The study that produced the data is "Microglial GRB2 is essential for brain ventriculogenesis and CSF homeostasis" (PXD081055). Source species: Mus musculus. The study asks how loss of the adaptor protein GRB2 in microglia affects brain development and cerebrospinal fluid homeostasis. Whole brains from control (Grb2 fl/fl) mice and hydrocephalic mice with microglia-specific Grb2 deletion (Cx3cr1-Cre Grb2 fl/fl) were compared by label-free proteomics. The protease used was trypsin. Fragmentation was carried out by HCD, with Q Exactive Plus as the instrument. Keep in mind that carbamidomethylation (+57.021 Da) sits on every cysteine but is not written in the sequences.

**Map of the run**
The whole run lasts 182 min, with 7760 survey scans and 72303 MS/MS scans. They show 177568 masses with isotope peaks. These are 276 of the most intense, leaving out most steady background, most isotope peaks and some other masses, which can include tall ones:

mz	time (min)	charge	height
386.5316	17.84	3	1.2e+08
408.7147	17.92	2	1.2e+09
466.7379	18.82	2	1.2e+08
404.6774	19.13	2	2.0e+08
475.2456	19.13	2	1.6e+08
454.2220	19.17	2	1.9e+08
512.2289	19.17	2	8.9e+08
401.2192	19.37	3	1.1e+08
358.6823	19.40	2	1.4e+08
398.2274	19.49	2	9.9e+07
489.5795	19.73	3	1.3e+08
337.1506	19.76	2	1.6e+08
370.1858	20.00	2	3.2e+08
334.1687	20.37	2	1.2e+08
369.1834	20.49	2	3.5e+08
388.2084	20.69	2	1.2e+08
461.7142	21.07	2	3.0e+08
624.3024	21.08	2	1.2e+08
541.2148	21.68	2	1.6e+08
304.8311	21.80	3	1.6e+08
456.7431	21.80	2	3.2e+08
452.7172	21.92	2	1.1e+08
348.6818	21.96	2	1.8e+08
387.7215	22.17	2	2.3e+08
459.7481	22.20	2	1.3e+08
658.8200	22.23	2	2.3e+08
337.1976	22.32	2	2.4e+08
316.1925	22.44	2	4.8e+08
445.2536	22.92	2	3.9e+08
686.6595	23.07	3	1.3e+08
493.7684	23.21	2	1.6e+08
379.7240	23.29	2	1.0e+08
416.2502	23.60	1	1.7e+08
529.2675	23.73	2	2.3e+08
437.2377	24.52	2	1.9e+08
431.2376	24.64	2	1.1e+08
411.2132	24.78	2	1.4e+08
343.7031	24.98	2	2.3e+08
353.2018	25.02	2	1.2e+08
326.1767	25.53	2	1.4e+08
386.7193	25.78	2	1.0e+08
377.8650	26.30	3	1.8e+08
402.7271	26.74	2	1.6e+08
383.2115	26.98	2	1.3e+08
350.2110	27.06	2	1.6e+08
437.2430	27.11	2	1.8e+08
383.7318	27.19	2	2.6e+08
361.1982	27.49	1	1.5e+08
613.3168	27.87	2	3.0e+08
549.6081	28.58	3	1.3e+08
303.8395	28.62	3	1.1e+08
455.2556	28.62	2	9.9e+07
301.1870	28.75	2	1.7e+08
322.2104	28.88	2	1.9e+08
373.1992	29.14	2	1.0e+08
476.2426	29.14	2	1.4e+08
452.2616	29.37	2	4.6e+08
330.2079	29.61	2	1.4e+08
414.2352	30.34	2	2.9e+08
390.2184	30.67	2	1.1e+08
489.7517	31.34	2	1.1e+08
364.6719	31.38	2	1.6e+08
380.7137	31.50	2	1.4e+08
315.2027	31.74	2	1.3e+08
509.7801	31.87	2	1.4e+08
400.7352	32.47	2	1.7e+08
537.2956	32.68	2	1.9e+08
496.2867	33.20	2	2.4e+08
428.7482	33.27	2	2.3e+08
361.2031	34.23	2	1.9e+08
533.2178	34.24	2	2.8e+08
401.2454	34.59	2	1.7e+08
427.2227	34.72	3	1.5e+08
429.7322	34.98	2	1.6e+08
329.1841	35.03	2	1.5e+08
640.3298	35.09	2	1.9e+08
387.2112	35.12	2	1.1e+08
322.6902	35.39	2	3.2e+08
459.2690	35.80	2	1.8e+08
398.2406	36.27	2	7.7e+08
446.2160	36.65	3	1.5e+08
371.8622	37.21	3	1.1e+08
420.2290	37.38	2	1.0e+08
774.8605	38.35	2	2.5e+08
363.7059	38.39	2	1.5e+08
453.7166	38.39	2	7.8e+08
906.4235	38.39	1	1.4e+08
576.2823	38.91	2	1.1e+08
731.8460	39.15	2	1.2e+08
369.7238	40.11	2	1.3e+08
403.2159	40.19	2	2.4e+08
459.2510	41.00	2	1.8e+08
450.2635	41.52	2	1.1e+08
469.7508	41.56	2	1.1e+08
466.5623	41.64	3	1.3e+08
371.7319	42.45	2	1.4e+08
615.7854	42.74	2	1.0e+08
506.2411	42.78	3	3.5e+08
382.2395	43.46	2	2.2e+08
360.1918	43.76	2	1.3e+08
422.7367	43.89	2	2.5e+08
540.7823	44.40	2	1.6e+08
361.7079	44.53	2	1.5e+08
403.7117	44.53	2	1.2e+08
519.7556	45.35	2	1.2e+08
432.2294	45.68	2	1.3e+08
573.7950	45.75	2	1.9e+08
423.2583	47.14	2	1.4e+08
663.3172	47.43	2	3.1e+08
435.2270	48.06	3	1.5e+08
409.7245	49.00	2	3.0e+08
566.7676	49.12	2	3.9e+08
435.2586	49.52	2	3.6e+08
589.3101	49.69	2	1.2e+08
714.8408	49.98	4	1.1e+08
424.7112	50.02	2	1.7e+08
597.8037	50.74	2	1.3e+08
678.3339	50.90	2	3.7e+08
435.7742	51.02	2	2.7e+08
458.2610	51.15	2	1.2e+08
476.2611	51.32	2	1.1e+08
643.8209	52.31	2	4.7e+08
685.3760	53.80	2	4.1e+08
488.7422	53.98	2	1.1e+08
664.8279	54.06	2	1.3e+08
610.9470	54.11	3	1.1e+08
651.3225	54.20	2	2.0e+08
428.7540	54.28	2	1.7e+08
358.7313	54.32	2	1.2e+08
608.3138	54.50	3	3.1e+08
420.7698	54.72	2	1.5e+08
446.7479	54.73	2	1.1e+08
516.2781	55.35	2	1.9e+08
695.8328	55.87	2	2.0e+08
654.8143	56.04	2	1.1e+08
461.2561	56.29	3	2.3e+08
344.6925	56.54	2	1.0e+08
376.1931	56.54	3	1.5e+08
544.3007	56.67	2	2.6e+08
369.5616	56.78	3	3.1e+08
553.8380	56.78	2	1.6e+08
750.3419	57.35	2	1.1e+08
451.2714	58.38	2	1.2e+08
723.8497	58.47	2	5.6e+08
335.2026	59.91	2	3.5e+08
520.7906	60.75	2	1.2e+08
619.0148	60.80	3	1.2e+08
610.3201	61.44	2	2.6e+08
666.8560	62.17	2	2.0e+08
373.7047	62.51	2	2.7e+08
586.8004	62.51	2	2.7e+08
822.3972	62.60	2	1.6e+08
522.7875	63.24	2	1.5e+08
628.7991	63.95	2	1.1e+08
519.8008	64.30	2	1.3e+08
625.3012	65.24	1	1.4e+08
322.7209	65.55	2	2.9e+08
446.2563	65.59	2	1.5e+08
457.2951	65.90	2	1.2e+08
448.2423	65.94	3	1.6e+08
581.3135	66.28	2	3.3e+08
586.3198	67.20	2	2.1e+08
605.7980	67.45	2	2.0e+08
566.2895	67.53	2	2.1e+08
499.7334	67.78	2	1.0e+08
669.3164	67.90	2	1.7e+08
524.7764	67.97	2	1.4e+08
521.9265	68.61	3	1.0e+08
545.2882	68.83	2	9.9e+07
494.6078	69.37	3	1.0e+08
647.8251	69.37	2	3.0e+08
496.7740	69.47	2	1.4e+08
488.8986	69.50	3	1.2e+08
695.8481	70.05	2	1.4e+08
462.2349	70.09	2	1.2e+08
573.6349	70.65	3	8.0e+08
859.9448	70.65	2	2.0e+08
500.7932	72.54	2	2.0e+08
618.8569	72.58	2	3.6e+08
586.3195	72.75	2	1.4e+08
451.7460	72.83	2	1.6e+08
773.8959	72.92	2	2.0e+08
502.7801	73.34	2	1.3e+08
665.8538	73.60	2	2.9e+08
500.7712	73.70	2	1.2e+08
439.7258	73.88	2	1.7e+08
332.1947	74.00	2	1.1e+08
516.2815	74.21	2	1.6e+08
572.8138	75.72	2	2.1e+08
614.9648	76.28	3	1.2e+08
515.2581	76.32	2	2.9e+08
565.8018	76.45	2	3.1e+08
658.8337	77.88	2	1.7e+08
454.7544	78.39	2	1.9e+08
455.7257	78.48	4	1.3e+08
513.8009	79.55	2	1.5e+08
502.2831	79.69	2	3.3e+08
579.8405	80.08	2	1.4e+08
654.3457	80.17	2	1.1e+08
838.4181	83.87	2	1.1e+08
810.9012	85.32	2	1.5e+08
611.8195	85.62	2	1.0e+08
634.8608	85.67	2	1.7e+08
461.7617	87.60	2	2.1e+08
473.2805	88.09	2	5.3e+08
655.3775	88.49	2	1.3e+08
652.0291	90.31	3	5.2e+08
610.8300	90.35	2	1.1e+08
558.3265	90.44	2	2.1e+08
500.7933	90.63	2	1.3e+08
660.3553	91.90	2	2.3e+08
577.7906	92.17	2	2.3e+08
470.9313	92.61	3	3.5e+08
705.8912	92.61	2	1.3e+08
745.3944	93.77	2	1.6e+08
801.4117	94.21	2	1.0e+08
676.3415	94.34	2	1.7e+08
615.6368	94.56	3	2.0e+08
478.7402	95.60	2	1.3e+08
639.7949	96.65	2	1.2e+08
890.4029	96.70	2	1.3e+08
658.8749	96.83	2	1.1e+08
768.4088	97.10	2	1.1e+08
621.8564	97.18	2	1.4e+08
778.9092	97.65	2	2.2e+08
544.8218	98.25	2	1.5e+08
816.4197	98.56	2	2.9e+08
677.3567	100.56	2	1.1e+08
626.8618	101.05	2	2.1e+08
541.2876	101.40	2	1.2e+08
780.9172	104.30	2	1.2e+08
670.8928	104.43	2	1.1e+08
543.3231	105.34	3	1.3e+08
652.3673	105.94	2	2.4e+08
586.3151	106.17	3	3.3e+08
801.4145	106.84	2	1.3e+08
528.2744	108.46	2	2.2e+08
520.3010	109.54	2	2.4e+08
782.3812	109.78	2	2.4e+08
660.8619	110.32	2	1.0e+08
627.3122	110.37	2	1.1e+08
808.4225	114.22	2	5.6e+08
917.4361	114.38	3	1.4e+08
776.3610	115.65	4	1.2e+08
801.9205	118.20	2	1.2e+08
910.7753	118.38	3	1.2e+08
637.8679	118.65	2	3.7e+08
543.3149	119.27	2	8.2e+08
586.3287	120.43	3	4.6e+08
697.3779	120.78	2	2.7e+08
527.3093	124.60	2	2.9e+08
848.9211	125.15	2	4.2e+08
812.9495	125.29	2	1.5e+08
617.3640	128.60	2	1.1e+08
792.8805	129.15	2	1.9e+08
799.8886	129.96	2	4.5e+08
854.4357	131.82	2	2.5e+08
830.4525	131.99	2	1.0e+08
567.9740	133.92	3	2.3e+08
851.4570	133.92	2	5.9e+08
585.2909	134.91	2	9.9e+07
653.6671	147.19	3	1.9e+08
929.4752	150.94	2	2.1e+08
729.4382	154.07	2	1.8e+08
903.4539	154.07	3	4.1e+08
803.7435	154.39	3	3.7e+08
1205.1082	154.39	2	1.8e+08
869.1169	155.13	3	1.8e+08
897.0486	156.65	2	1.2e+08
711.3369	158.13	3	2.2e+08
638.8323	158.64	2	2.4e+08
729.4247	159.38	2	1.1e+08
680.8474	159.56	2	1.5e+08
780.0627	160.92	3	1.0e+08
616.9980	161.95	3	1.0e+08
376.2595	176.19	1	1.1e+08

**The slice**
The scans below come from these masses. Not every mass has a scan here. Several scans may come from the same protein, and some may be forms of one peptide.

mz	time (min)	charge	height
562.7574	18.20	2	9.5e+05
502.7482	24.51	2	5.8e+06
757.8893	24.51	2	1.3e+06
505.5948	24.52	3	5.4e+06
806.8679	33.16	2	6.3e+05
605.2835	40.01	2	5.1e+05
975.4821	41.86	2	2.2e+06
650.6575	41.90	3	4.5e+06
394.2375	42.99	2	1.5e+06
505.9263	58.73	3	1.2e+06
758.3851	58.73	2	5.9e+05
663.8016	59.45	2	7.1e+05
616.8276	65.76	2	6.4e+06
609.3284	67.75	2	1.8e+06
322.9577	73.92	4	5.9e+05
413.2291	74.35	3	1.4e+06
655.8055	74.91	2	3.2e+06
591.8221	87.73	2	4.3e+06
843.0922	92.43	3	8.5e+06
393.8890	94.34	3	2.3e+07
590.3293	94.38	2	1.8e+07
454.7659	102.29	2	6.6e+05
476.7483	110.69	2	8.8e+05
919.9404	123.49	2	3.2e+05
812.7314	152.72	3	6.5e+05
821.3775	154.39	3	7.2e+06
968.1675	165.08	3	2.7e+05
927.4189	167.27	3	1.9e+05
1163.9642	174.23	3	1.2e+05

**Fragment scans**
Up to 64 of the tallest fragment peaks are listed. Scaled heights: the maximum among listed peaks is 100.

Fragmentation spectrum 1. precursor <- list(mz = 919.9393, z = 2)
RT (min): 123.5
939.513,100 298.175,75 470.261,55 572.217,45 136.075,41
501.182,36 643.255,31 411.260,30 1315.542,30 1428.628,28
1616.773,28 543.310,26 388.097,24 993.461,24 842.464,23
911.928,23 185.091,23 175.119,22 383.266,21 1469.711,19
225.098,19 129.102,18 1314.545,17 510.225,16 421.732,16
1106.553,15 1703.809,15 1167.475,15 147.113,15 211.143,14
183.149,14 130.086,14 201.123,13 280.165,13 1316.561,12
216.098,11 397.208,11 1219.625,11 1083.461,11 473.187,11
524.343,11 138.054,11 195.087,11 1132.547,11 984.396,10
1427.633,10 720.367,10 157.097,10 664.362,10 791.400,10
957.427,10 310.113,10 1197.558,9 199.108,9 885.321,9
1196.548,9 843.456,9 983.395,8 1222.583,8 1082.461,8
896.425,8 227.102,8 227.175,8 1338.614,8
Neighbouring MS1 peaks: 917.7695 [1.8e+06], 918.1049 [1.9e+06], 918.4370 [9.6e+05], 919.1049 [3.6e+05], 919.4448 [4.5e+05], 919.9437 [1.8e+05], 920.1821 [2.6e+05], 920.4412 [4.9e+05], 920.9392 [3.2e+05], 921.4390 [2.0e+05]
Fragment ions: y1+ +K (147.113), y10+ (1167.475), y11+ +F (1314.545), y12+ +I (1427.633), b2+ +SP (185.091), b3+ +L (298.175), b4+ +I (411.260), b5+ +I (524.343), y1-H2O+ (129.102), y1-NH3+ (130.086), b3-H2O+ (280.165), a2+ (157.097), a4+ (383.266), y11+ isotope (1315.542), y12+ isotope (1428.628)
Top candidate: SPLIIFSDCNMENAVK with an M+1 precursor
Confidence: leaning

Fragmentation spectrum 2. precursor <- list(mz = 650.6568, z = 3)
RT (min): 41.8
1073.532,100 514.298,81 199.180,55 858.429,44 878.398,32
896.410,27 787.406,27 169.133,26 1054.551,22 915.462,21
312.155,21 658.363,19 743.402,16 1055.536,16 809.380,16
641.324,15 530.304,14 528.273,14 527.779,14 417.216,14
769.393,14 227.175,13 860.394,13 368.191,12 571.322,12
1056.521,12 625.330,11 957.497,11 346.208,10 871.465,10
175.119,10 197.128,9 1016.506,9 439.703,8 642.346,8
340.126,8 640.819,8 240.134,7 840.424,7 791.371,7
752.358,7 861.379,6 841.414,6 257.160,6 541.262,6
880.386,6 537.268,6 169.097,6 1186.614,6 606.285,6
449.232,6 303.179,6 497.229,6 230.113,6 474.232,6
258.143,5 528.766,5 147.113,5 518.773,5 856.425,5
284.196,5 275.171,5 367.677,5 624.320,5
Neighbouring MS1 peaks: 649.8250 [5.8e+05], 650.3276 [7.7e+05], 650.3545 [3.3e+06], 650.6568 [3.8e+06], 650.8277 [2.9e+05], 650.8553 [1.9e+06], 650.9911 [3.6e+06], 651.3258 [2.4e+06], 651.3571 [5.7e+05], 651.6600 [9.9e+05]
Fragment ions: y1+ +K (147.113), y2+ +Q (275.171), y3+ +A (346.208), y5+ +PA (514.298), y7+ +TQ (743.402), y8+ +D (858.429), y9+ +V (957.497), y10+ +P (1054.551), y10++ (527.779), b6+ (537.268), b8+ +SQ (752.358), b9+ +G (809.380), b10+ +S (896.410), y2-H2O+ (257.160), y2-NH3+ (258.143), y6-NH3+ (625.330), y8-H2O+ (840.424), y10-H2O++ (518.773), b7-H2O+ (606.285), b9-H2O+ (791.371), b10-H2O+ (878.398), internal-PAA (240.134), internal-PVD (312.155), internal-QPAA (368.191), internal-PVDTQ (541.262)
Top candidate: TPGPPSSQGSPVDTQPAAQK
Confidence: confident

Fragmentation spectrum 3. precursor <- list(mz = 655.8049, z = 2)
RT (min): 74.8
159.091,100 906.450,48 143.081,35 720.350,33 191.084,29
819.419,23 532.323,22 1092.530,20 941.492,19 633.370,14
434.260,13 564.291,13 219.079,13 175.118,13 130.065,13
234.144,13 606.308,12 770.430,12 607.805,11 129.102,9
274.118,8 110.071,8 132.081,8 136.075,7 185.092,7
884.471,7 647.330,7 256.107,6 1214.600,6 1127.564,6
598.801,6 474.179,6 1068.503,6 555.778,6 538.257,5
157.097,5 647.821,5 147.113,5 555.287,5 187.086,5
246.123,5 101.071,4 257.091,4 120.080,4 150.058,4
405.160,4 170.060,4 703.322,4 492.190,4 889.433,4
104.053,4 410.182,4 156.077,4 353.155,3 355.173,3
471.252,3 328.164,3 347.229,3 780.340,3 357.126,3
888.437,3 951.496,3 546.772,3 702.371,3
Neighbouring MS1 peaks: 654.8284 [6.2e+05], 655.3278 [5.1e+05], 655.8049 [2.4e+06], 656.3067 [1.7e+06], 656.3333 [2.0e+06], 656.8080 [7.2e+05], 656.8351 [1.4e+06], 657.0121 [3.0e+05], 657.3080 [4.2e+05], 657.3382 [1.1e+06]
Fragment ions: y1+ +K (147.113), y2+ +S (234.144), y3+ +I (347.229), y4+ +S (434.260), y6+ +GD (606.308), y7+ +N (720.350), y8+ +V (819.419), y9+ +S (906.450), y10+ +W (1092.530), y10++ (546.772), b2+ +SM (219.079), b3+ +W (405.160), b4+ +S (492.190), y1-H2O+ (129.102), y7-NH3+ (703.322), y9-H2O+ (888.437), y9-NH3+ (889.433), y10-NH3++ (538.257), b4-H2O+ (474.179), a2+ (191.084), internal-WS-CO (246.123), internal-WS-H2O (256.107), internal-WS (274.118), imm. M (104.053), imm. W (159.091)
Top candidate: SMWSVNGDSISK
Confidence: confident

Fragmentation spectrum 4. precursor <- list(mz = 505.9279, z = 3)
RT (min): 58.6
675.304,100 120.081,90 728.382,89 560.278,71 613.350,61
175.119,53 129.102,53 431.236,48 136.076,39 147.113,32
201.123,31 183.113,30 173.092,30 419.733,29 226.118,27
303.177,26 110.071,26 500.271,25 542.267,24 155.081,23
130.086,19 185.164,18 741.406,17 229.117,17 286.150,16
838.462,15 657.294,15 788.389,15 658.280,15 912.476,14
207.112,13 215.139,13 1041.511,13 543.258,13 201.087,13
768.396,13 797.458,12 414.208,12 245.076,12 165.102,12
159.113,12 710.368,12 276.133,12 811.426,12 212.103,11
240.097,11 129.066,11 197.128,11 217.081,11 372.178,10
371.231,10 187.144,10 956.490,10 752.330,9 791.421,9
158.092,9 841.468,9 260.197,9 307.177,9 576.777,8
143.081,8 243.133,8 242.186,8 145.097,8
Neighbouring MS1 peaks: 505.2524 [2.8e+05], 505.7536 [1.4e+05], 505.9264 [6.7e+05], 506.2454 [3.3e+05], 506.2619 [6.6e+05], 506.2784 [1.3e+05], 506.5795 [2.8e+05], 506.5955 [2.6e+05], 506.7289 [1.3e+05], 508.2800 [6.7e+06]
Fragment ions: y1+ +R (175.119), y2+ +Q (303.177), y3+ +Q (431.236), y4+ +E (560.278), y5+ +D (675.304), y6+ +L (788.389), b2+ +KL (242.186), b3+ +E (371.231), b4+ +E (500.271), b5+ +L (613.350), b6+ +D (728.382), b7+ +L (841.468), b8+ +D (956.490), y1-NH3+ (158.092), y2-NH3+ (286.150), y3-NH3+ (414.208), y4-H2O+ (542.267), y5-H2O+ (657.294), y5-NH3+ (658.280), b6-H2O+ (710.368), internal-LD-CO (201.123), internal-LE-CO (215.139), internal-DE-CO (217.081), internal-LD (229.117), internal-LE (243.133), internal-DE (245.076), internal-LEE (372.178)
Top candidate: KLEELDLDEQQR
Confidence: confident

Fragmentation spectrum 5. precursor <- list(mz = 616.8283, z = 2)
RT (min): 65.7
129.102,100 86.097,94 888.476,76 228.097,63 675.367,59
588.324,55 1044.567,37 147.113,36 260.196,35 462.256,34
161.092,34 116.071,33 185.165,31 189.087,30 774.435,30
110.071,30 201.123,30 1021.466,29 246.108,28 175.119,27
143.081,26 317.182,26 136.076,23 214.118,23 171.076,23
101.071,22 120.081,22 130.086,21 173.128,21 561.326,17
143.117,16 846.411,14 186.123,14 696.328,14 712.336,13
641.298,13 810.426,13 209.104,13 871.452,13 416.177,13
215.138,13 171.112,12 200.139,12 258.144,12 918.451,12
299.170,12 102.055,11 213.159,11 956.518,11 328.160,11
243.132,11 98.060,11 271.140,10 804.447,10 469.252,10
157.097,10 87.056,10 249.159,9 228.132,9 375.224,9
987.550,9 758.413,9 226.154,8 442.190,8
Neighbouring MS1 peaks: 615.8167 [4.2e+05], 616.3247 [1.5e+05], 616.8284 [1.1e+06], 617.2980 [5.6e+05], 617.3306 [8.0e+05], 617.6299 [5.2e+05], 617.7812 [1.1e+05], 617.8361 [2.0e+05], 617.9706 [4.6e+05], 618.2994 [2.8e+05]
Fragment ions: y1+ +K (147.113), y2+ +L (260.196), y3+ +D (375.224), y4+ +S (462.256), y5+ +V (561.326), y6+ +N (675.367), y7+ +V (774.435), y8+ +N (888.476), y9+ +V (987.550), y10+ +G (1044.567), b2+ +ST (189.087), b3+ +G (246.108), y1-H2O+ (129.102), y1-NH3+ (130.086), y8-NH3+ (871.452), b2-H2O+ (171.076), b3-H2O+ (228.097), b5-NH3+ (442.190), a2+ (161.092), internal-GV (157.097), internal-VN-CO (186.123), internal-VN (214.118), internal-TGV (258.144), internal-GVN (271.140), internal-NVN (328.160), internal-NVSD (416.177), imm. L/I (86.097), imm. N (87.056)
Top candidate: STGVNVNVSDLK
Confidence: confident

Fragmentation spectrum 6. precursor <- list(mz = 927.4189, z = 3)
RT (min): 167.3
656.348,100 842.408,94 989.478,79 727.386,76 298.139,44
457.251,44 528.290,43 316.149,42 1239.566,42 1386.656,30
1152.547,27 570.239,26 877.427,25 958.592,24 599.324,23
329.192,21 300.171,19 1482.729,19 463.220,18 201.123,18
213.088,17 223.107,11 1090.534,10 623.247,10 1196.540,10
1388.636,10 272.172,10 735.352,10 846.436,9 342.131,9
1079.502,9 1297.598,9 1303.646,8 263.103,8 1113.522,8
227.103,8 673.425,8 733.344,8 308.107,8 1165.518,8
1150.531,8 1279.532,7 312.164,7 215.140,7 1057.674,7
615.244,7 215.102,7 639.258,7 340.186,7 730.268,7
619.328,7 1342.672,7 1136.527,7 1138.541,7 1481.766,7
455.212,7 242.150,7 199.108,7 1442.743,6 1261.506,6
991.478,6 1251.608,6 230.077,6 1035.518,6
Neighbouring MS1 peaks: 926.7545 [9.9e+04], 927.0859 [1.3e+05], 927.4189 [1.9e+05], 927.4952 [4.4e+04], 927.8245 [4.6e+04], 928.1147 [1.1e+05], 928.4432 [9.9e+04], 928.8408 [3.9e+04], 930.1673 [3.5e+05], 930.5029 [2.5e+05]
Fragment ions: y2+ +PR (272.172), y3+ +G (329.192), y5+ +GA (457.251), y6+ +A (528.290), y7+ +A (599.324), y7++ (300.171), y8+ +G (656.348), y9+ +A (727.386), y10+ +D (842.408), y11+ +F (989.478), y12+ +Y (1152.547), y13+ +S (1239.566), y14+ +F (1386.656), b3+ +DSL (316.149), b4+ +F (463.220), b5+ +C (623.247), b11+ (1279.532), y3-NH3+ (312.164), y15-NH3+ (1482.729), b3-H2O+ (298.139), b11-H2O+ (1261.506), internal-SL (201.123), internal-PD (213.088), internal-FD (263.103), internal-FC (308.107), internal-PDE (342.131), internal-PDEL (455.212), internal-PDELD (570.239)
Top candidate: DSLFCPDELDSLFSYFDAGAAGAGPR with an M+2 precursor
Confidence: confident

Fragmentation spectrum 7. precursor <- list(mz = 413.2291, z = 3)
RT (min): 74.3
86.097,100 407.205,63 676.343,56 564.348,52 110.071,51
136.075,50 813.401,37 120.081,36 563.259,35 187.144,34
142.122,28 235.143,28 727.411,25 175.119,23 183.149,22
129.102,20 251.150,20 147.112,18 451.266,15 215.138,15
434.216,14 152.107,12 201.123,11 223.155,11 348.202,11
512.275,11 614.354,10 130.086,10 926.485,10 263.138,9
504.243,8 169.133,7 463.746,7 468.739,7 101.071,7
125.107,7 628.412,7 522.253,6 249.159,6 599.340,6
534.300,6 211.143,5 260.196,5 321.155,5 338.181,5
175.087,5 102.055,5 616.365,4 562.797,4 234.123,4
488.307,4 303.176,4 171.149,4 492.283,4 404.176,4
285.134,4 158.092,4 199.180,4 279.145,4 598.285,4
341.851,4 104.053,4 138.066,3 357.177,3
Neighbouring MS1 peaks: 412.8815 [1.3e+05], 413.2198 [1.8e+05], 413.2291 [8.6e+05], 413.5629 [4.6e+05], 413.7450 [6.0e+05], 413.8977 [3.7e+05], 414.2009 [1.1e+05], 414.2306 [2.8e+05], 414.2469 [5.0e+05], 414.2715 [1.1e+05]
Fragment ions: y1+ +R (175.119), y2+ +Q (303.176), y3+ +M (434.216), y4+ +E (563.259), y5+ +L (676.343), y6+ +H (813.401), y6++ (407.205), y7+ +L (926.485), y7++ (463.746), y8++ +P (512.275), y8+++ (341.851), y9++ +T (562.797), b2+ +LT (215.138), y1-NH3+ (158.092), a2+ (187.144), internal-PL-CO (183.149), internal-PL (211.143), internal-LH-CO (223.155), internal-LH (251.150), internal-PLH (348.202), imm. L/I (86.097), imm. Q (101.071), imm. E (102.055), imm. M (104.053), imm. H (110.071)
Top candidate: LTPLHLEMQR
Confidence: confident

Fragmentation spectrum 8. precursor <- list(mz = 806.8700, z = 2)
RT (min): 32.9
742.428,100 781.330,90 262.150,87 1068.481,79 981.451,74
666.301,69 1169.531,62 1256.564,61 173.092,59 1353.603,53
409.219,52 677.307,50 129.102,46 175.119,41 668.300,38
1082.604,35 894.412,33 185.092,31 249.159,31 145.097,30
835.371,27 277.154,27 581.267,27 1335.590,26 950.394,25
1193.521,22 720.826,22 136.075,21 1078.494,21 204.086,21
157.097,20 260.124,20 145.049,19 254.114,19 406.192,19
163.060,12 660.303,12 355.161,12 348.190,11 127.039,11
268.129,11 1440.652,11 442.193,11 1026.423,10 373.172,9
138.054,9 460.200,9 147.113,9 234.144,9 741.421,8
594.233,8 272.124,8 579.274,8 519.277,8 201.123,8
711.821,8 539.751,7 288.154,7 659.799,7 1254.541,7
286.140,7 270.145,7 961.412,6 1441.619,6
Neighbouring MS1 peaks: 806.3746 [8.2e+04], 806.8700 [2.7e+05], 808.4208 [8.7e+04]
Fragment ions: y1+ +R (175.119), y2+ +S (262.150), y5+ +TTD (579.274), y6+ +S (666.301), y7+ +D (781.330), y8+ +I (894.412), y9+ +S (981.451), y10+ +S (1068.481), y11+ +T (1169.531), y12+ +S (1256.564), y13+ +P (1353.603), y13++ (677.307), y14+ +S (1440.652), y14++ (720.826), b2+ +TA (173.092), b3+ +S (260.124), y13-H2O+ (1335.590), y13-H2O++ (668.300), y14-H2O++ (711.821), a2+ (145.097), internal-SP-CO (157.097), internal-SP (185.092), internal-SI (201.123), internal-SPS-H2O (254.114), internal-PST-H2O (268.129), internal-SSI-H2O (270.145), internal-SPS (272.124), internal-PST (286.140), internal-SSI (288.154), internal-SPST (373.172), internal-PSTSS (460.200)
Top candidate: TASPSTSSIDSTTDSR
Confidence: confident

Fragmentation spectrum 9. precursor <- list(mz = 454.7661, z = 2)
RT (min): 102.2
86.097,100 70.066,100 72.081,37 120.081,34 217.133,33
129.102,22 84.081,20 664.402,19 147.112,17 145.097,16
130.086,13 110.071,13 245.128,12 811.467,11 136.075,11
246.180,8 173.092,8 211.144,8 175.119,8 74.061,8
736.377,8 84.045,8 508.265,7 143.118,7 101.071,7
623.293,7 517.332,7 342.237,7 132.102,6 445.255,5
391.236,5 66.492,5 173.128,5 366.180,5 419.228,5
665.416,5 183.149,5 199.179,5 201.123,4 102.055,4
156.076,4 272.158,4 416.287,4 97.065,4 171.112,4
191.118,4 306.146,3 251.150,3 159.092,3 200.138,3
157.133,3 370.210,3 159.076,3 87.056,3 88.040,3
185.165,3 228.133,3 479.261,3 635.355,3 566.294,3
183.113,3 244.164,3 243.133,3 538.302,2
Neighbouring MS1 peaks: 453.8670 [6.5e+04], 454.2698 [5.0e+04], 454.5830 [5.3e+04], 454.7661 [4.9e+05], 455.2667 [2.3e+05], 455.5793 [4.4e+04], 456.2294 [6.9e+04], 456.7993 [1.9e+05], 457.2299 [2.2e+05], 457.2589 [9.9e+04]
Fragment ions: y1+ +K (147.112), y2+ +V (246.180), y4+ +GL (416.287), y5+ +T (517.332), y6+ +F (664.402), y7+ +F (811.467), b2+ +PF (245.128), y1-H2O+ (129.102), y1-NH3+ (130.086), y3-NH3+ (342.237), a2+ (217.133), internal-GL-CO (143.118), internal-TG (159.076), internal-GL (171.112), internal-TGL (272.158), internal-FTG (306.146), internal-FTGL (419.228), imm. P (70.066), imm. V (72.081), imm. T (74.061), imm. K-NH3 (84.081), imm. L/I (86.097), imm. F (120.081)
Top candidate: PFFTGLVK
Confidence: confident

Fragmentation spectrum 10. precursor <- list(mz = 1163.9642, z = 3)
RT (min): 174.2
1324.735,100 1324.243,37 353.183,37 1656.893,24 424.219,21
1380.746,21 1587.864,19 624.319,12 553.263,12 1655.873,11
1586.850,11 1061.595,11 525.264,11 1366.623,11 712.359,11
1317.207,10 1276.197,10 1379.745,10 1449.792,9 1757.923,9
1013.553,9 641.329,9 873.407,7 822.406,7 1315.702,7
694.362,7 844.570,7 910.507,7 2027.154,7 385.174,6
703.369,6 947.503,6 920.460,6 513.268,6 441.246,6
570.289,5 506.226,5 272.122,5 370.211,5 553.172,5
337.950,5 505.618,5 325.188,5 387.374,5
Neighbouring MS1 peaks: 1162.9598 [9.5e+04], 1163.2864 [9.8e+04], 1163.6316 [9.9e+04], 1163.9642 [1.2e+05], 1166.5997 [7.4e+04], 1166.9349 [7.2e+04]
Fragment ions: y4+ (525.264), y13+ (1449.792), y14+ +H (1586.850), y25++ (1324.243), b3+ +QLQ (370.211), b4+ +A (441.246), b5+ +E (570.289), b6+ +A (641.329), b7+ +A (712.359), y25-NH3++ (1315.702), y26-NH3++ (1379.745), b3-NH3+ (353.183), b4-NH3+ (424.219), b5-NH3+ (553.263), b7-H2O+ (694.362), b8-H2O+ (822.406), b9-NH3+ (920.460), internal-AEA (272.122), y25++ isotope (1324.735), y14+ isotope (1587.864)
Top candidate: QLQAEAAQPPALNVVEAAVHAENLITALVNTYK with an M+3 precursor
Confidence: leaning
Lower-ranked matches: QLQAEAAQPPALNVVEAAVHAEN[Deamidated]LITALVNTYK with an M+2 precursor (doubtful); QLQAEAAQPPALN[Deamidated]VVEAAVHAENLITALVNTYK with an M+2 precursor (doubtful)
Deamidation and a 13C precursor both add about 1 Da.

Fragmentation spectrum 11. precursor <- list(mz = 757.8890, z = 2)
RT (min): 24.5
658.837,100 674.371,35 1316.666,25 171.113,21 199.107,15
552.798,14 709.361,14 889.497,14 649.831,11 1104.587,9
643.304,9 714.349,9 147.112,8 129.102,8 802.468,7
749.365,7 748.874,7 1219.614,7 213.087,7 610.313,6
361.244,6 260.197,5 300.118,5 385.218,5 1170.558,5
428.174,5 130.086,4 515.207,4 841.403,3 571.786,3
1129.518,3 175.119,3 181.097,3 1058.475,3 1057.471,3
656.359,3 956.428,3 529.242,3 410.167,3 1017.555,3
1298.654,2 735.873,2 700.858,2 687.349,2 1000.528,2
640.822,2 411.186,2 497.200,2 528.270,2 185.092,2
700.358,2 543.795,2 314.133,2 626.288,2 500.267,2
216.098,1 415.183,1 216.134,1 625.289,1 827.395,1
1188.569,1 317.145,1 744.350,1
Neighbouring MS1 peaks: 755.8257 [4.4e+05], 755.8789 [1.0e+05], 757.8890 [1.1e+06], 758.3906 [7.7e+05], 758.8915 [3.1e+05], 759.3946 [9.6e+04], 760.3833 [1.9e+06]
Fragment ions: y1+ +K (147.112), y2+ +L (260.197), y3+ +T (361.244), y6+ +PSE (674.371), y7+ +K (802.468), y8+ +S (889.497), y9+ +Q (1017.555), y10+ +S (1104.587), y10++ (552.798), y11+ +D (1219.614), y11++ (610.313), y12+ +P (1316.666), y12++ (658.837), y13++ +T (709.361), b2+ +PT (199.107), b4+ +PD (411.186), b8+ (841.403), y1-H2O+ (129.102), y1-NH3+ (130.086), y6-H2O+ (656.359), y9-NH3+ (1000.528), y10-H2O++ (543.795), y12-H2O+ (1298.654), y12-H2O++ (649.831), y13-H2O++ (700.358), b2-H2O+ (181.097), a2+ (171.113), internal-PS (185.092), internal-PD (213.087), internal-SQ (216.098), internal-SK (216.134), internal-PDS (300.118), internal-TPD (314.133), internal-PSET (415.183), internal-PDSQ (428.174), internal-PDSQS (515.207), internal-PDSQSK (643.304), y13-H2O++ isotope (700.858)
Top candidate: PTPDSQSKPSETLK
Confidence: confident

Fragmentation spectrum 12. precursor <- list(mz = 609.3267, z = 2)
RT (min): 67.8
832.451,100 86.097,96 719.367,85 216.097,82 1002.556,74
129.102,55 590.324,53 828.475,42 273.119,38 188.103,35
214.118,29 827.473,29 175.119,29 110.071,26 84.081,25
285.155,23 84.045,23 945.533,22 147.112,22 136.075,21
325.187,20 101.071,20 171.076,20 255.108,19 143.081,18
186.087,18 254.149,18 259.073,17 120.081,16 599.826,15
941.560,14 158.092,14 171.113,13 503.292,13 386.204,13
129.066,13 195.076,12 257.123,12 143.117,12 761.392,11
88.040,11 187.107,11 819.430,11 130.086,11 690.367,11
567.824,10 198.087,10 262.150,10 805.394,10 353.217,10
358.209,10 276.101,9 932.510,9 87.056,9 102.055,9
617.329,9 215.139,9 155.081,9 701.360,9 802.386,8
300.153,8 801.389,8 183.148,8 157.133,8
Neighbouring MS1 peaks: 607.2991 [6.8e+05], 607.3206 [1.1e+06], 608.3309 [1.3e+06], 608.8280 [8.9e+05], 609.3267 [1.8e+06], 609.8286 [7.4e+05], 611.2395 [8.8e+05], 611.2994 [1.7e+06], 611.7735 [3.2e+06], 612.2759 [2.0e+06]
Fragment ions: y1+ +R (175.119), y2+ +S (262.150), y4+ +QL (503.292), y5+ +S (590.324), y6+ +E (719.367), y7+ +L (832.451), y8+ +L (945.533), y9+ +G (1002.556), b2+ +NT (216.097), b3+ +G (273.119), b4+ +L (386.204), y1-NH3+ (158.092), y3-NH3+ (358.209), y6-H2O+ (701.360), b2-H2O+ (198.087), b3-H2O+ (255.108), a1+ (87.056), a2+ (188.103), internal-GL-CO (143.117), internal-GL (171.113), imm. E-H2O (84.045), imm. L/I (86.097), imm. Q (101.071), imm. E (102.055)
Top candidate: NTGLLESQLSR
Confidence: confident

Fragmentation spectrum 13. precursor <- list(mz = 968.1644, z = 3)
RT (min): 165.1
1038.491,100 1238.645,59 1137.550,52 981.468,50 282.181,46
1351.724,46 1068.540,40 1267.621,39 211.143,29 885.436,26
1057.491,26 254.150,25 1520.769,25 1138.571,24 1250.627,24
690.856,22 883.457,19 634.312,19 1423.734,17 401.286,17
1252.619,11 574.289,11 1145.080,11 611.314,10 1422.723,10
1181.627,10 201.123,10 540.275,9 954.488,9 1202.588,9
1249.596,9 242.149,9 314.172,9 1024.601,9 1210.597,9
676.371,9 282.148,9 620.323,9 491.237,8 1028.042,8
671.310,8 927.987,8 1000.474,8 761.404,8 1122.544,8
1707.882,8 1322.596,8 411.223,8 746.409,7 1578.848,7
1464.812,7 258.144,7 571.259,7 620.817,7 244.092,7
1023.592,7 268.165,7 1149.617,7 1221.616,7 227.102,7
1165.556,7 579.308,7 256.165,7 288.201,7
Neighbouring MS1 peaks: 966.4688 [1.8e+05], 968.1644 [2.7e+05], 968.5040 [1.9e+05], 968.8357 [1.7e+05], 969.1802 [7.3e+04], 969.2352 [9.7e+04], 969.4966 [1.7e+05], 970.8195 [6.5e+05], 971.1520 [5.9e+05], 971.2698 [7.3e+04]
Fragment ions: y2+ +LR (288.201), y3+ +L (401.286), y6+ +TED (746.409), y7+ +H (883.457), y8+ +A (954.488), y9+ +N (1068.540), y10+ +I (1181.627), y11+ +G (1238.645), y12+ +L (1351.724), y12++ (676.371), y13+ +I (1464.812), y14+ +N (1578.848), y15+ +E (1707.882), y16++ +F (927.987), y5-H2O++ (314.172), y11-NH3+ (1221.616), y11-NH3++ (611.314), b3-H2O+ (282.148), internal-PIA (282.181)
Top candidate: TTPIAMSFAQFENILGINAHTEDLLR
Confidence: confident

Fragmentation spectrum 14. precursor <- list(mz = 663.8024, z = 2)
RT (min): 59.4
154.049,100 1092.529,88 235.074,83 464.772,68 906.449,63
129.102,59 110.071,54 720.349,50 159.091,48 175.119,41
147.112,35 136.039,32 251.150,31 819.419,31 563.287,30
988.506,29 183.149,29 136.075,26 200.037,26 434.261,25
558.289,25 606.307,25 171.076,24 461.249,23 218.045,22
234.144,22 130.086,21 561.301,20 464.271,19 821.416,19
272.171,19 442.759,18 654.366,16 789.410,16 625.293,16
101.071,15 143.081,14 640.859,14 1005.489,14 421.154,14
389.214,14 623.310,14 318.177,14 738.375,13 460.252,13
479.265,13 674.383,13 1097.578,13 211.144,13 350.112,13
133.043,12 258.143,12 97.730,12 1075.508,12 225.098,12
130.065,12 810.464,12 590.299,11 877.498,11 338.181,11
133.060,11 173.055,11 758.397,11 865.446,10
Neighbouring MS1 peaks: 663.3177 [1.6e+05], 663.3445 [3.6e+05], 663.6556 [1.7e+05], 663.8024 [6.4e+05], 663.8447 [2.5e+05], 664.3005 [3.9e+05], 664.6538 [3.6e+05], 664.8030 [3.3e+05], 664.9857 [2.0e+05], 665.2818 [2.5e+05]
Against scan 3, this peptide measures about 16.00 Da heavier. Recurring here: that scan's y1+, y2+, y4+, y6+, y7+, y8+, y9+ and y10+. Shifted by that mass: that scan's b2+ to 235.074, b3+ to 421.154.
Fragment ions: y1+ +K (147.112), y2+ +S (234.144), y4+ +SI (434.261), y6+ +GD (606.307), y7+ +N (720.349), y8+ +V (819.419), y9+ +S (906.449), y10+ +W (1092.529), b2+ +SM[Oxidation] (235.074), b3+ +W (421.154), y1-H2O+ (129.102), y1-NH3+ (130.086), y10-NH3+ (1075.508), b2-CH4SO+ (171.076), imm. W (159.091)
Top candidate: SM[Oxidation]WSVNGDSISK
Confidence: confident

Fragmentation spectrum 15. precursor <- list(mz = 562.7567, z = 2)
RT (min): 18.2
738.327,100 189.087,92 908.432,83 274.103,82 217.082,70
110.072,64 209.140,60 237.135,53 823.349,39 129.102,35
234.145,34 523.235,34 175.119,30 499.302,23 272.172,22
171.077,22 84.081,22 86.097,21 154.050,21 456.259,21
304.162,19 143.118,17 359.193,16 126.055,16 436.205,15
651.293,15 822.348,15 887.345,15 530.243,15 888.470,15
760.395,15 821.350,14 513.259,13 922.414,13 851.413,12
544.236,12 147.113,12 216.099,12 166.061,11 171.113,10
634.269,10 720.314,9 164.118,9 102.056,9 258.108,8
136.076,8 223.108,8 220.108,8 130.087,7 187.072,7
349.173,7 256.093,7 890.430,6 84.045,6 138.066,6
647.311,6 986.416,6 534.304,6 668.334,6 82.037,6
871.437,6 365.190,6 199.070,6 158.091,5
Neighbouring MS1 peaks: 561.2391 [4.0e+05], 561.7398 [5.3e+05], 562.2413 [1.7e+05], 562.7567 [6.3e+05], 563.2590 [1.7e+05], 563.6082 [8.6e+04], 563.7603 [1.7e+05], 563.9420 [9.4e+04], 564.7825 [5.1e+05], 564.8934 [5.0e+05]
Fragment ions: y1+ +K (147.113), y2+ +S (234.145), y3+ +D (349.173), y4+ +S (436.205), y5+ +S (523.235), y6+ +Q (651.293), y7+ +S (738.327), y8+ +L (851.413), y9+ +G (908.432), b2+ +SE (217.082), b3+ +G (274.103), y1-H2O+ (129.102), y1-NH3+ (130.087), y6-NH3+ (634.269), y7-H2O+ (720.314), y9-H2O+ (890.430), b2-H2O+ (199.070), b3-H2O+ (256.093), a2+ (189.087), internal-GL-CO (143.118), internal-GL (171.113), internal-EG (187.072), internal-SQ (216.099), imm. E-H2O (84.045), imm. K-NH3 (84.081), imm. L/I (86.097), imm. E (102.056)
Top candidate: SEGLSQSSDSK
Confidence: confident

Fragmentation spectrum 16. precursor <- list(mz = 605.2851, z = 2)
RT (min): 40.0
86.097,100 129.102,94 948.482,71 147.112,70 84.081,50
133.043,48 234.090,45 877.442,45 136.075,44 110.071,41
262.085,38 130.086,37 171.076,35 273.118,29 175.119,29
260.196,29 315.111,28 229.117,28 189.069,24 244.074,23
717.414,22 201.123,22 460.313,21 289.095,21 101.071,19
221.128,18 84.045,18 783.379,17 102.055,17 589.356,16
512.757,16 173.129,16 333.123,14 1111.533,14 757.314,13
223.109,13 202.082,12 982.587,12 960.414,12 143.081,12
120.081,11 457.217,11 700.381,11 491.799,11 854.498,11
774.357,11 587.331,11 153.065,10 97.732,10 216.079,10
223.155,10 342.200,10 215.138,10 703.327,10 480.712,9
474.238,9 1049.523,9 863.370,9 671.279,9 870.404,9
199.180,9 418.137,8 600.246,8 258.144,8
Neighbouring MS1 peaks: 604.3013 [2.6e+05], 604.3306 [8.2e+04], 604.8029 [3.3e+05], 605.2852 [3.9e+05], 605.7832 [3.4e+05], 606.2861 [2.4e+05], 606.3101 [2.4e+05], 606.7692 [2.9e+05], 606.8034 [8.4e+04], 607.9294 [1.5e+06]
Fragment ions: y1+ +K (147.112), y2+ +I (260.196), y4+ +SI (460.313), y5+ +E (589.356), y6+ +Q (717.414), y7+ +C (877.442), y8+ +A (948.482), y9+ +T (1049.523), b2+ +CT (262.085), b3+ +A (333.123), y1-H2O+ (129.102), y1-NH3+ (130.086), y6-NH3+ (700.381), b2-H2O+ (244.074), b3-H2O+ (315.111), a1+ (133.043), a2+ (234.090), internal-SI-CO (173.129), internal-SI (201.123), internal-CQ (289.095), internal-CQE (418.137), imm. E-H2O (84.045), imm. K-NH3 (84.081), imm. L/I (86.097), imm. Q (101.071), imm. E (102.055)
Top candidate: CTACQESIIK
Confidence: confident

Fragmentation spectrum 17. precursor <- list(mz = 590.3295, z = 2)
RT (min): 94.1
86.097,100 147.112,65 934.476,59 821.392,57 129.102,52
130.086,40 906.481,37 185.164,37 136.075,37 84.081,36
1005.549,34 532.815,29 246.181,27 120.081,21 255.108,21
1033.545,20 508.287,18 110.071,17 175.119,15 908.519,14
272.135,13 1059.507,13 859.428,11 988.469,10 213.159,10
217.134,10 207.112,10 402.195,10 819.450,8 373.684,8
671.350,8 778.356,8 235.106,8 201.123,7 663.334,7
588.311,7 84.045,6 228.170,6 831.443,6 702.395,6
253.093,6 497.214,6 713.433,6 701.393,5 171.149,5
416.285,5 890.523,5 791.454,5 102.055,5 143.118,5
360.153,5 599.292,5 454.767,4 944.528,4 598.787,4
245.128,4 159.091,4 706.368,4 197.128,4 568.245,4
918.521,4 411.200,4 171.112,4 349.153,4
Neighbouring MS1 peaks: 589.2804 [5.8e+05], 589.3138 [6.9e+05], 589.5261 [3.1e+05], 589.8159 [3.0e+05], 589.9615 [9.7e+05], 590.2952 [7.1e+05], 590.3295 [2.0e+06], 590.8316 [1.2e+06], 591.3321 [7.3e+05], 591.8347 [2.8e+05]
Against scan 9, this peptide measures about 271.13 Da heavier. Shared peaks include that scan's y1+, y2+ and y4+.
Fragment ions: y1+ +K (147.112), y2+ +V (246.181), y4+ +GL (416.285), y8+ (908.519), y8++ (454.767), y9++ +R (532.815), b2+ +DR (272.135), b7+ (821.392), b7++ (411.200), b8+ +L (934.476), b9+ +V (1033.545), y1-H2O+ (129.102), y1-NH3+ (130.086), y2-H2O+ (228.170), b2-NH3+ (255.108), b6-H2O++ (373.684), b7-H2O++ (402.195), a8+ (906.481), a9+ (1005.549), internal-GL-CO (143.118), internal-GL (171.112), internal-LV-CO (185.164), internal-LV (213.159), internal-PF-CO (217.134), internal-PF (245.128), imm. K-NH3 (84.081), imm. L/I (86.097), imm. F (120.081)
Top candidate: DRPFFTGLVK
Confidence: confident

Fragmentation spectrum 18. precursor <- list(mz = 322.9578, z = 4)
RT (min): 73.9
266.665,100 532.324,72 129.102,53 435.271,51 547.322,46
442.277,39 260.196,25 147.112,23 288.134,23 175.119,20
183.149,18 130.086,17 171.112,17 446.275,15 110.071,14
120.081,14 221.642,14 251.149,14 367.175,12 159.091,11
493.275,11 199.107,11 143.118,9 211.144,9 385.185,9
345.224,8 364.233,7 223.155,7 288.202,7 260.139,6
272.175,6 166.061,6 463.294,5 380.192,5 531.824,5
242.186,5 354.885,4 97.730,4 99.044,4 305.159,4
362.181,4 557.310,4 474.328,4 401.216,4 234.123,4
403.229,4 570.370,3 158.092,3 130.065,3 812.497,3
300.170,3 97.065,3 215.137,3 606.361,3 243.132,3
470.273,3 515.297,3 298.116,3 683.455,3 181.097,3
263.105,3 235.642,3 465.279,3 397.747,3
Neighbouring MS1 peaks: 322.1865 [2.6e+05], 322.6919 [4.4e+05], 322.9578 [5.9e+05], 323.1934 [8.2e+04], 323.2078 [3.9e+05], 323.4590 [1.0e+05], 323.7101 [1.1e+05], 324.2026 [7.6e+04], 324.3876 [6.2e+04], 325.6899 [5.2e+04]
Fragment ions: y1+ +R (175.119), y3+ +AV (345.224), y4+ +P (442.277), y4++ (221.642), y5+ +K (570.370), y6+ +I (683.455), y7+ +E (812.497), y8++ +L (463.294), y9++ +H (531.824), y9+++ (354.885), b3+ +LIH (364.233), b5+ +LE (606.361), y1-NH3+ (158.092), y7-H2O++ (397.747), imm. H (110.071)
Top candidate: LIHLEIKPAVR
Confidence: confident

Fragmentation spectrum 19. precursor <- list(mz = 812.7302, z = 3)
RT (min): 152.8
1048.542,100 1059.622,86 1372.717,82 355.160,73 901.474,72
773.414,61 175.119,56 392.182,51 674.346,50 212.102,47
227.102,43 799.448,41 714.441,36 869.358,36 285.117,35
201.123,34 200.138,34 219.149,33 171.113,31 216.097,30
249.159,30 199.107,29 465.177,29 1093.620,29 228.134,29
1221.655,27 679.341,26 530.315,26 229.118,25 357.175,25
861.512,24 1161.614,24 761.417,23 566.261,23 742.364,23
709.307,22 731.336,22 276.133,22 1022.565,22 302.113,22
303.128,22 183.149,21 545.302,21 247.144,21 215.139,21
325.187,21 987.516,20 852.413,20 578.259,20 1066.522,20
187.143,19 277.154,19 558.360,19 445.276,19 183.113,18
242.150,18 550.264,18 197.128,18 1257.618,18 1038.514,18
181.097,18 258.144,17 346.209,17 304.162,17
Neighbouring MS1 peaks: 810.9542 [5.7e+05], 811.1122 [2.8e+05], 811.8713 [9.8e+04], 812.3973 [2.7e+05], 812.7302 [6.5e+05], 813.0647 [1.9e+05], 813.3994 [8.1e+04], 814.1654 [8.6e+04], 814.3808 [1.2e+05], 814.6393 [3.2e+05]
Fragment ions: y1+ +R (175.119), y2+ +E (304.162), y4+ +QL (545.302), y5+ +E (674.346), y6+ +V (773.414), y7+ +Q (901.474), y8+ +F (1048.542), y11+ +PNI (1372.717), b2+ +IY (277.154), b3+ +D (392.182), b4+ +W (578.259), b5+ +M (709.307), a2+ (249.159), a4+ (550.264), internal-PNI (325.187), internal-PEQ (355.160), internal-QVE (357.175), internal-YDW (465.177), internal-PEQPNI (679.341)
Top candidate: IYDWMPEQPNIFQVEQLER with an M+1 precursor
Confidence: confident

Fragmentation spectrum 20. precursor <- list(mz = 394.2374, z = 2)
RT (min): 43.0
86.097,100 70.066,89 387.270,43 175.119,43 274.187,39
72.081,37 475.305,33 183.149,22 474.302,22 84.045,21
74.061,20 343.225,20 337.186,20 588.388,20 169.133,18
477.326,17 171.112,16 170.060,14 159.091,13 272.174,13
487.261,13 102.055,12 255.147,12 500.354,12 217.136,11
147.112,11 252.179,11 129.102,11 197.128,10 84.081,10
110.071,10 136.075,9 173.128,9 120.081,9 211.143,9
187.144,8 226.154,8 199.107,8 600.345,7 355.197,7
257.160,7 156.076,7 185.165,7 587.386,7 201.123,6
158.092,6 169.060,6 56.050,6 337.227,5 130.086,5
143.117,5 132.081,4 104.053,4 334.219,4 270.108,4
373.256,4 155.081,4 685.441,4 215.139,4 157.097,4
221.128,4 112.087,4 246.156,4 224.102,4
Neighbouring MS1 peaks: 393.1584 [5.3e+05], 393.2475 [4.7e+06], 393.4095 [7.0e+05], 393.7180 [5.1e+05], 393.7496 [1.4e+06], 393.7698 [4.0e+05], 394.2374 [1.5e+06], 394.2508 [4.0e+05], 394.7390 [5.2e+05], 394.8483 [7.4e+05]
Fragment ions: y1+ +R (175.119), y2+ +V (274.187), y3+ +I (387.270), y4+ +L (500.354), y1-NH3+ (158.092), y2-NH3+ (257.160), b2-H2O+ (169.060), b3-H2O+ (270.108), a1+ (102.055), imm. V (72.081), imm. T (74.061), imm. E-H2O (84.045), imm. L/I (86.097), imm. R-NH3 (112.087)
Top candidate: EGTLIVR
Confidence: confident

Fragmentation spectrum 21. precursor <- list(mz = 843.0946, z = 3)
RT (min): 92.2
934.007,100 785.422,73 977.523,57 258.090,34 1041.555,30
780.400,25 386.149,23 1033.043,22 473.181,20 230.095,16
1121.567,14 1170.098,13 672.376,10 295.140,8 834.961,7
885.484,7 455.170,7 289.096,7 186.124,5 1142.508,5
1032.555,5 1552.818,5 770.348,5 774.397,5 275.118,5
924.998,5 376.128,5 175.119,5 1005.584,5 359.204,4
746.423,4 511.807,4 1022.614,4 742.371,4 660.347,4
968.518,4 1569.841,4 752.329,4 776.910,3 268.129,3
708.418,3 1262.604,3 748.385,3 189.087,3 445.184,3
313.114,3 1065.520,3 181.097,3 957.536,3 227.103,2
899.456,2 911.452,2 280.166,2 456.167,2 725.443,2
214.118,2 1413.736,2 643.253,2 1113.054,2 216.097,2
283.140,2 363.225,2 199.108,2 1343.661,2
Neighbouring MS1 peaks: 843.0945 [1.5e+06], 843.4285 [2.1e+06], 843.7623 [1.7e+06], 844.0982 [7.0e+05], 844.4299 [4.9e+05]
Fragment ions: y1+ +R (175.119), y3+ +PS (359.204), y6+ +PIR (725.443), y6++ (363.225), y9+ +PSL (1022.614), y9++ (511.807), y12++ +YSA (672.376), y14+ +PE (1569.841), y14++ (785.422), y15++ +V (834.961), y16++ +T (885.484), y17++ +P (934.007), y18++ +S (977.523), y19++ +Q (1041.555), y20++ +C (1121.567), y21++ +P (1170.098), y21+++ (780.400), b2+ +TS (189.087), y6-NH3+ (708.418), y9-NH3+ (1005.584), y14-NH3+ (1552.818), y14-NH3++ (776.910), y17-H2O++ (924.998), y18-H2O++ (968.518), y19-H2O++ (1032.555), y19-NH3++ (1033.043), y20-NH3++ (1113.054), b3-H2O+ (268.129), b6-H2O+ (643.253), internal-PT-H2O (181.097), internal-PT (199.108), internal-QS (216.097), internal-PE (227.103), internal-PC-CO (230.095), internal-PC (258.090), internal-CQ (289.096), internal-CQS (376.128), internal-PCQ (386.149), internal-SPCQ (473.181)
Top candidate: TSPCQSPTVPEYSAPSLPIRPSR
Confidence: confident

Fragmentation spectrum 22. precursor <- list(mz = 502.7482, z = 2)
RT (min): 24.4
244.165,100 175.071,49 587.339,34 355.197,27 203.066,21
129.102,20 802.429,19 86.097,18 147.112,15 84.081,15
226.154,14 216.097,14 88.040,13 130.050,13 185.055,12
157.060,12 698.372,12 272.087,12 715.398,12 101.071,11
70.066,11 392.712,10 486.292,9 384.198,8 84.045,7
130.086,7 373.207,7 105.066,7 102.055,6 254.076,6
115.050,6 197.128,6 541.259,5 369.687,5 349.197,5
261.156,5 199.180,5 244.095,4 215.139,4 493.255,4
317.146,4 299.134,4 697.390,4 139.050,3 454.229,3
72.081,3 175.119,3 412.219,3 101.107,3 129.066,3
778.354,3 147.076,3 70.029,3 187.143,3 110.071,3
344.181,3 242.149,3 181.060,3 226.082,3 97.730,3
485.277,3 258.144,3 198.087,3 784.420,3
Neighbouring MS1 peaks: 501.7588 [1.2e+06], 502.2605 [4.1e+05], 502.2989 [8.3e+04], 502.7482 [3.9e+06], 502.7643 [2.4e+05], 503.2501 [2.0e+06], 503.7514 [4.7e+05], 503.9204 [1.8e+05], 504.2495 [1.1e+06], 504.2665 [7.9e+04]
Fragment ions: y1+ +K (147.112), y2+ +P (244.165), y3+ +E (373.207), y4+ +L (486.292), y5+ +T (587.339), y6+ +Q (715.398), y7+ +S (802.429), b2+ +DS (203.066), y1-H2O+ (129.102), y1-NH3+ (130.086), y2-H2O+ (226.154), y3-H2O+ (355.197), y6-H2O+ (697.390), y6-NH3+ (698.372), y6-H2O++ (349.197), y7-H2O+ (784.420), y7-H2O++ (392.712), b2-H2O+ (185.055), b3-H2O+ (272.087), a1+ (88.040), a2+ (175.071), internal-TL-CO (187.143), internal-TL-H2O (197.128), internal-SQ-H2O (198.087), internal-TL (215.139), internal-SQ (216.097), internal-SQT-H2O (299.134), internal-SQT (317.146), internal-TLE (344.181), imm. P (70.066), imm. E-H2O (84.045), imm. K-NH3 (84.081), imm. L/I (86.097), imm. Q (101.071), imm. K (101.107), imm. E (102.055)
Top candidate: DSSQTLEPK
Confidence: confident

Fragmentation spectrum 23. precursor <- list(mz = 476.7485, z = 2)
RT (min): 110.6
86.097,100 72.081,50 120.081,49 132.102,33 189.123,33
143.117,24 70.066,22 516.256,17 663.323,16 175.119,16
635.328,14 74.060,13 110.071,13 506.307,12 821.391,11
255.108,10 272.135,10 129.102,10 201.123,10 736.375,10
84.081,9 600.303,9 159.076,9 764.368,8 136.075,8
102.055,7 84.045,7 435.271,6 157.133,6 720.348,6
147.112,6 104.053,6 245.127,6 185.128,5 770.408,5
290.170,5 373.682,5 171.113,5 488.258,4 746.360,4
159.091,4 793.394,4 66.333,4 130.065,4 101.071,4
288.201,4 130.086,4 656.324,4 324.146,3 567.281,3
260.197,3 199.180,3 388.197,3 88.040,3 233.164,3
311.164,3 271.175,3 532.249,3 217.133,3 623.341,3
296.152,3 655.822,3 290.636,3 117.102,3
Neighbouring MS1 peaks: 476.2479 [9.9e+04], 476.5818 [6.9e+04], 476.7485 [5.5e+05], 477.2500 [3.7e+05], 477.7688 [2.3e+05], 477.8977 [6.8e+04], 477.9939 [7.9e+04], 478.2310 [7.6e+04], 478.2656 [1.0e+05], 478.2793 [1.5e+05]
Compared with scan 17, this peptide measures about 227.16 Da lighter. The peaks in common include that scan's b2+ and b7+. Moved by the same mass: that scan's y4+ to 189.123 (y2+ here).
Fragment ions: y1+ +L (132.102), y2+ +G (189.123), y3+ +T (290.170), b2+ +DR (272.135), b4+ +PF (516.256), b5+ +F (663.323), b6+ +T (764.368), b7+ +G (821.391), y2-H2O+ (171.113), b2-NH3+ (255.108), b6-H2O+ (746.360), b6-H2O++ (373.682), a1+ (88.040), a4+ (488.258), a5+ (635.328), a6+ (736.375), a7+ (793.394), internal-TG (159.076), internal-PF-CO (217.133), internal-PF (245.127), imm. P (70.066), imm. T (74.060), imm. L/I (86.097), imm. F (120.081)
Top candidate: DRPFFTGL
Confidence: confident

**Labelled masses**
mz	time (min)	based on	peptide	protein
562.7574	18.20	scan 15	SEGLSQSSDSK	Map4k4
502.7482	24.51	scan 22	DSSQTLEPK	Synj1
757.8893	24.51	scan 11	PTPDSQSKPSETLK	Synj1
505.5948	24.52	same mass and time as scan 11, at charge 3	PTPDSQSKPSETLK	Synj1
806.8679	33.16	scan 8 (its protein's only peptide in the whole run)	TASPSTSSIDSTTDSR	Acap3 (rests on one peptide)
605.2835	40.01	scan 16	CTACQESIIK	Traf3
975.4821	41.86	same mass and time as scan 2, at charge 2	TPGPPSSQGSPVDTQPAAQK	Synj1
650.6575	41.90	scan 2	TPGPPSSQGSPVDTQPAAQK	Synj1
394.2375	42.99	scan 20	EGTLIVR	Map4k4 (or a close relative)
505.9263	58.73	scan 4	KLEELDLDEQQR	Map2k2
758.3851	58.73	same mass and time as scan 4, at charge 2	KLEELDLDEQQR	Map2k2
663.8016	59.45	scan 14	SM[Oxidation]WSVNGDSISK	Synj1
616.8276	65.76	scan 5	STGVNVNVSDLK	Gdpd1
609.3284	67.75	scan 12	NTGLLESQLSR	Traf3
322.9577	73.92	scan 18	LIHLEIKPAVR	Map2k2
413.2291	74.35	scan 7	LTPLHLEMQR	Ccar2
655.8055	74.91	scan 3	SMWSVNGDSISK	Synj1
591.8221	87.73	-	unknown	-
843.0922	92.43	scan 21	TSPCQSPTVPEYSAPSLPIRPSR	Synj1
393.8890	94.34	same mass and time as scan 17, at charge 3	DRPFFTGLVK	Nme1
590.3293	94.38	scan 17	DRPFFTGLVK	Nme1
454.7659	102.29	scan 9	PFFTGLVK	Nme1
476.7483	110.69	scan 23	DRPFFTGL	Nme1
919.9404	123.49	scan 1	SPLIIFSDCNMENAVK with an M+1 precursor (uncertain)	Aldh9a1, if the peptide is right
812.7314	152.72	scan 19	IYDWMPEQPNIFQVEQLER with an M+1 precursor	Gpcpd1
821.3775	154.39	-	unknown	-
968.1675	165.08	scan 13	TTPIAMSFAQFENILGINAHTEDLLR	Gpcpd1
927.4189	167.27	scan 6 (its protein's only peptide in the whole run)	DSLFCPDELDSLFSYFDAGAAGAGPR with an M+2 precursor	Acap3 (rests on one peptide)
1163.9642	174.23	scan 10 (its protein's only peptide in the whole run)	QLQAEAAQPPALNVVEAAVHAENLITALVNTYK with an M+3 precursor (uncertain)	Epg5 (rests on one peptide)

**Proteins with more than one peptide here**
- Scans 2, 3, 11, 14, 21 and 22: 5 peptides of Synaptojanin-1 (Synj1, Q8CHC4). These scans cover residues 427-438, 1048-1070, 1075-1103 and 1216-1229 of its 1574 residues.
- Scans 4 and 18: 2 peptides of Dual specificity mitogen-activated protein kinase kinase 2 (Map2k2, Q63932). These scans cover residues 40-51 and 102-112 of its 401 residues.
- Scans 6 and 8: 2 peptides of Arf-GAP with coiled-coil, ANK repeat and PH domain-containing protein (Acap3, Q6NXL5). These scans cover residues 381-396 and 579-604 of its 833 residues.
- Scans 9, 17 and 23: 3 peptides of Nucleoside diphosphate kinase A (Nme1, P15532). These scans cover residues 57-66 of its 152 residues.
- Scans 12 and 16: 2 peptides of TNF receptor-associated factor 3 (Traf3, Q60803). These scans cover residues 87-96 and 376-386 of its 567 residues.
- Scans 13 and 19: 2 peptides of Glycerophosphocholine phosphodiesterase GPCPD1 (Gpcpd1, Q8C0L9). These scans cover residues 545-570 and 614-632 of its 675 residues.
- Scans 15 and 20: 2 peptides of Mitogen-activated protein kinase kinase kinase kinase 4 (Map4k4, P97820). These scans cover residues 580-590 and 826-832 of its 1233 residues. 1 of the peptides could also come from a close relative.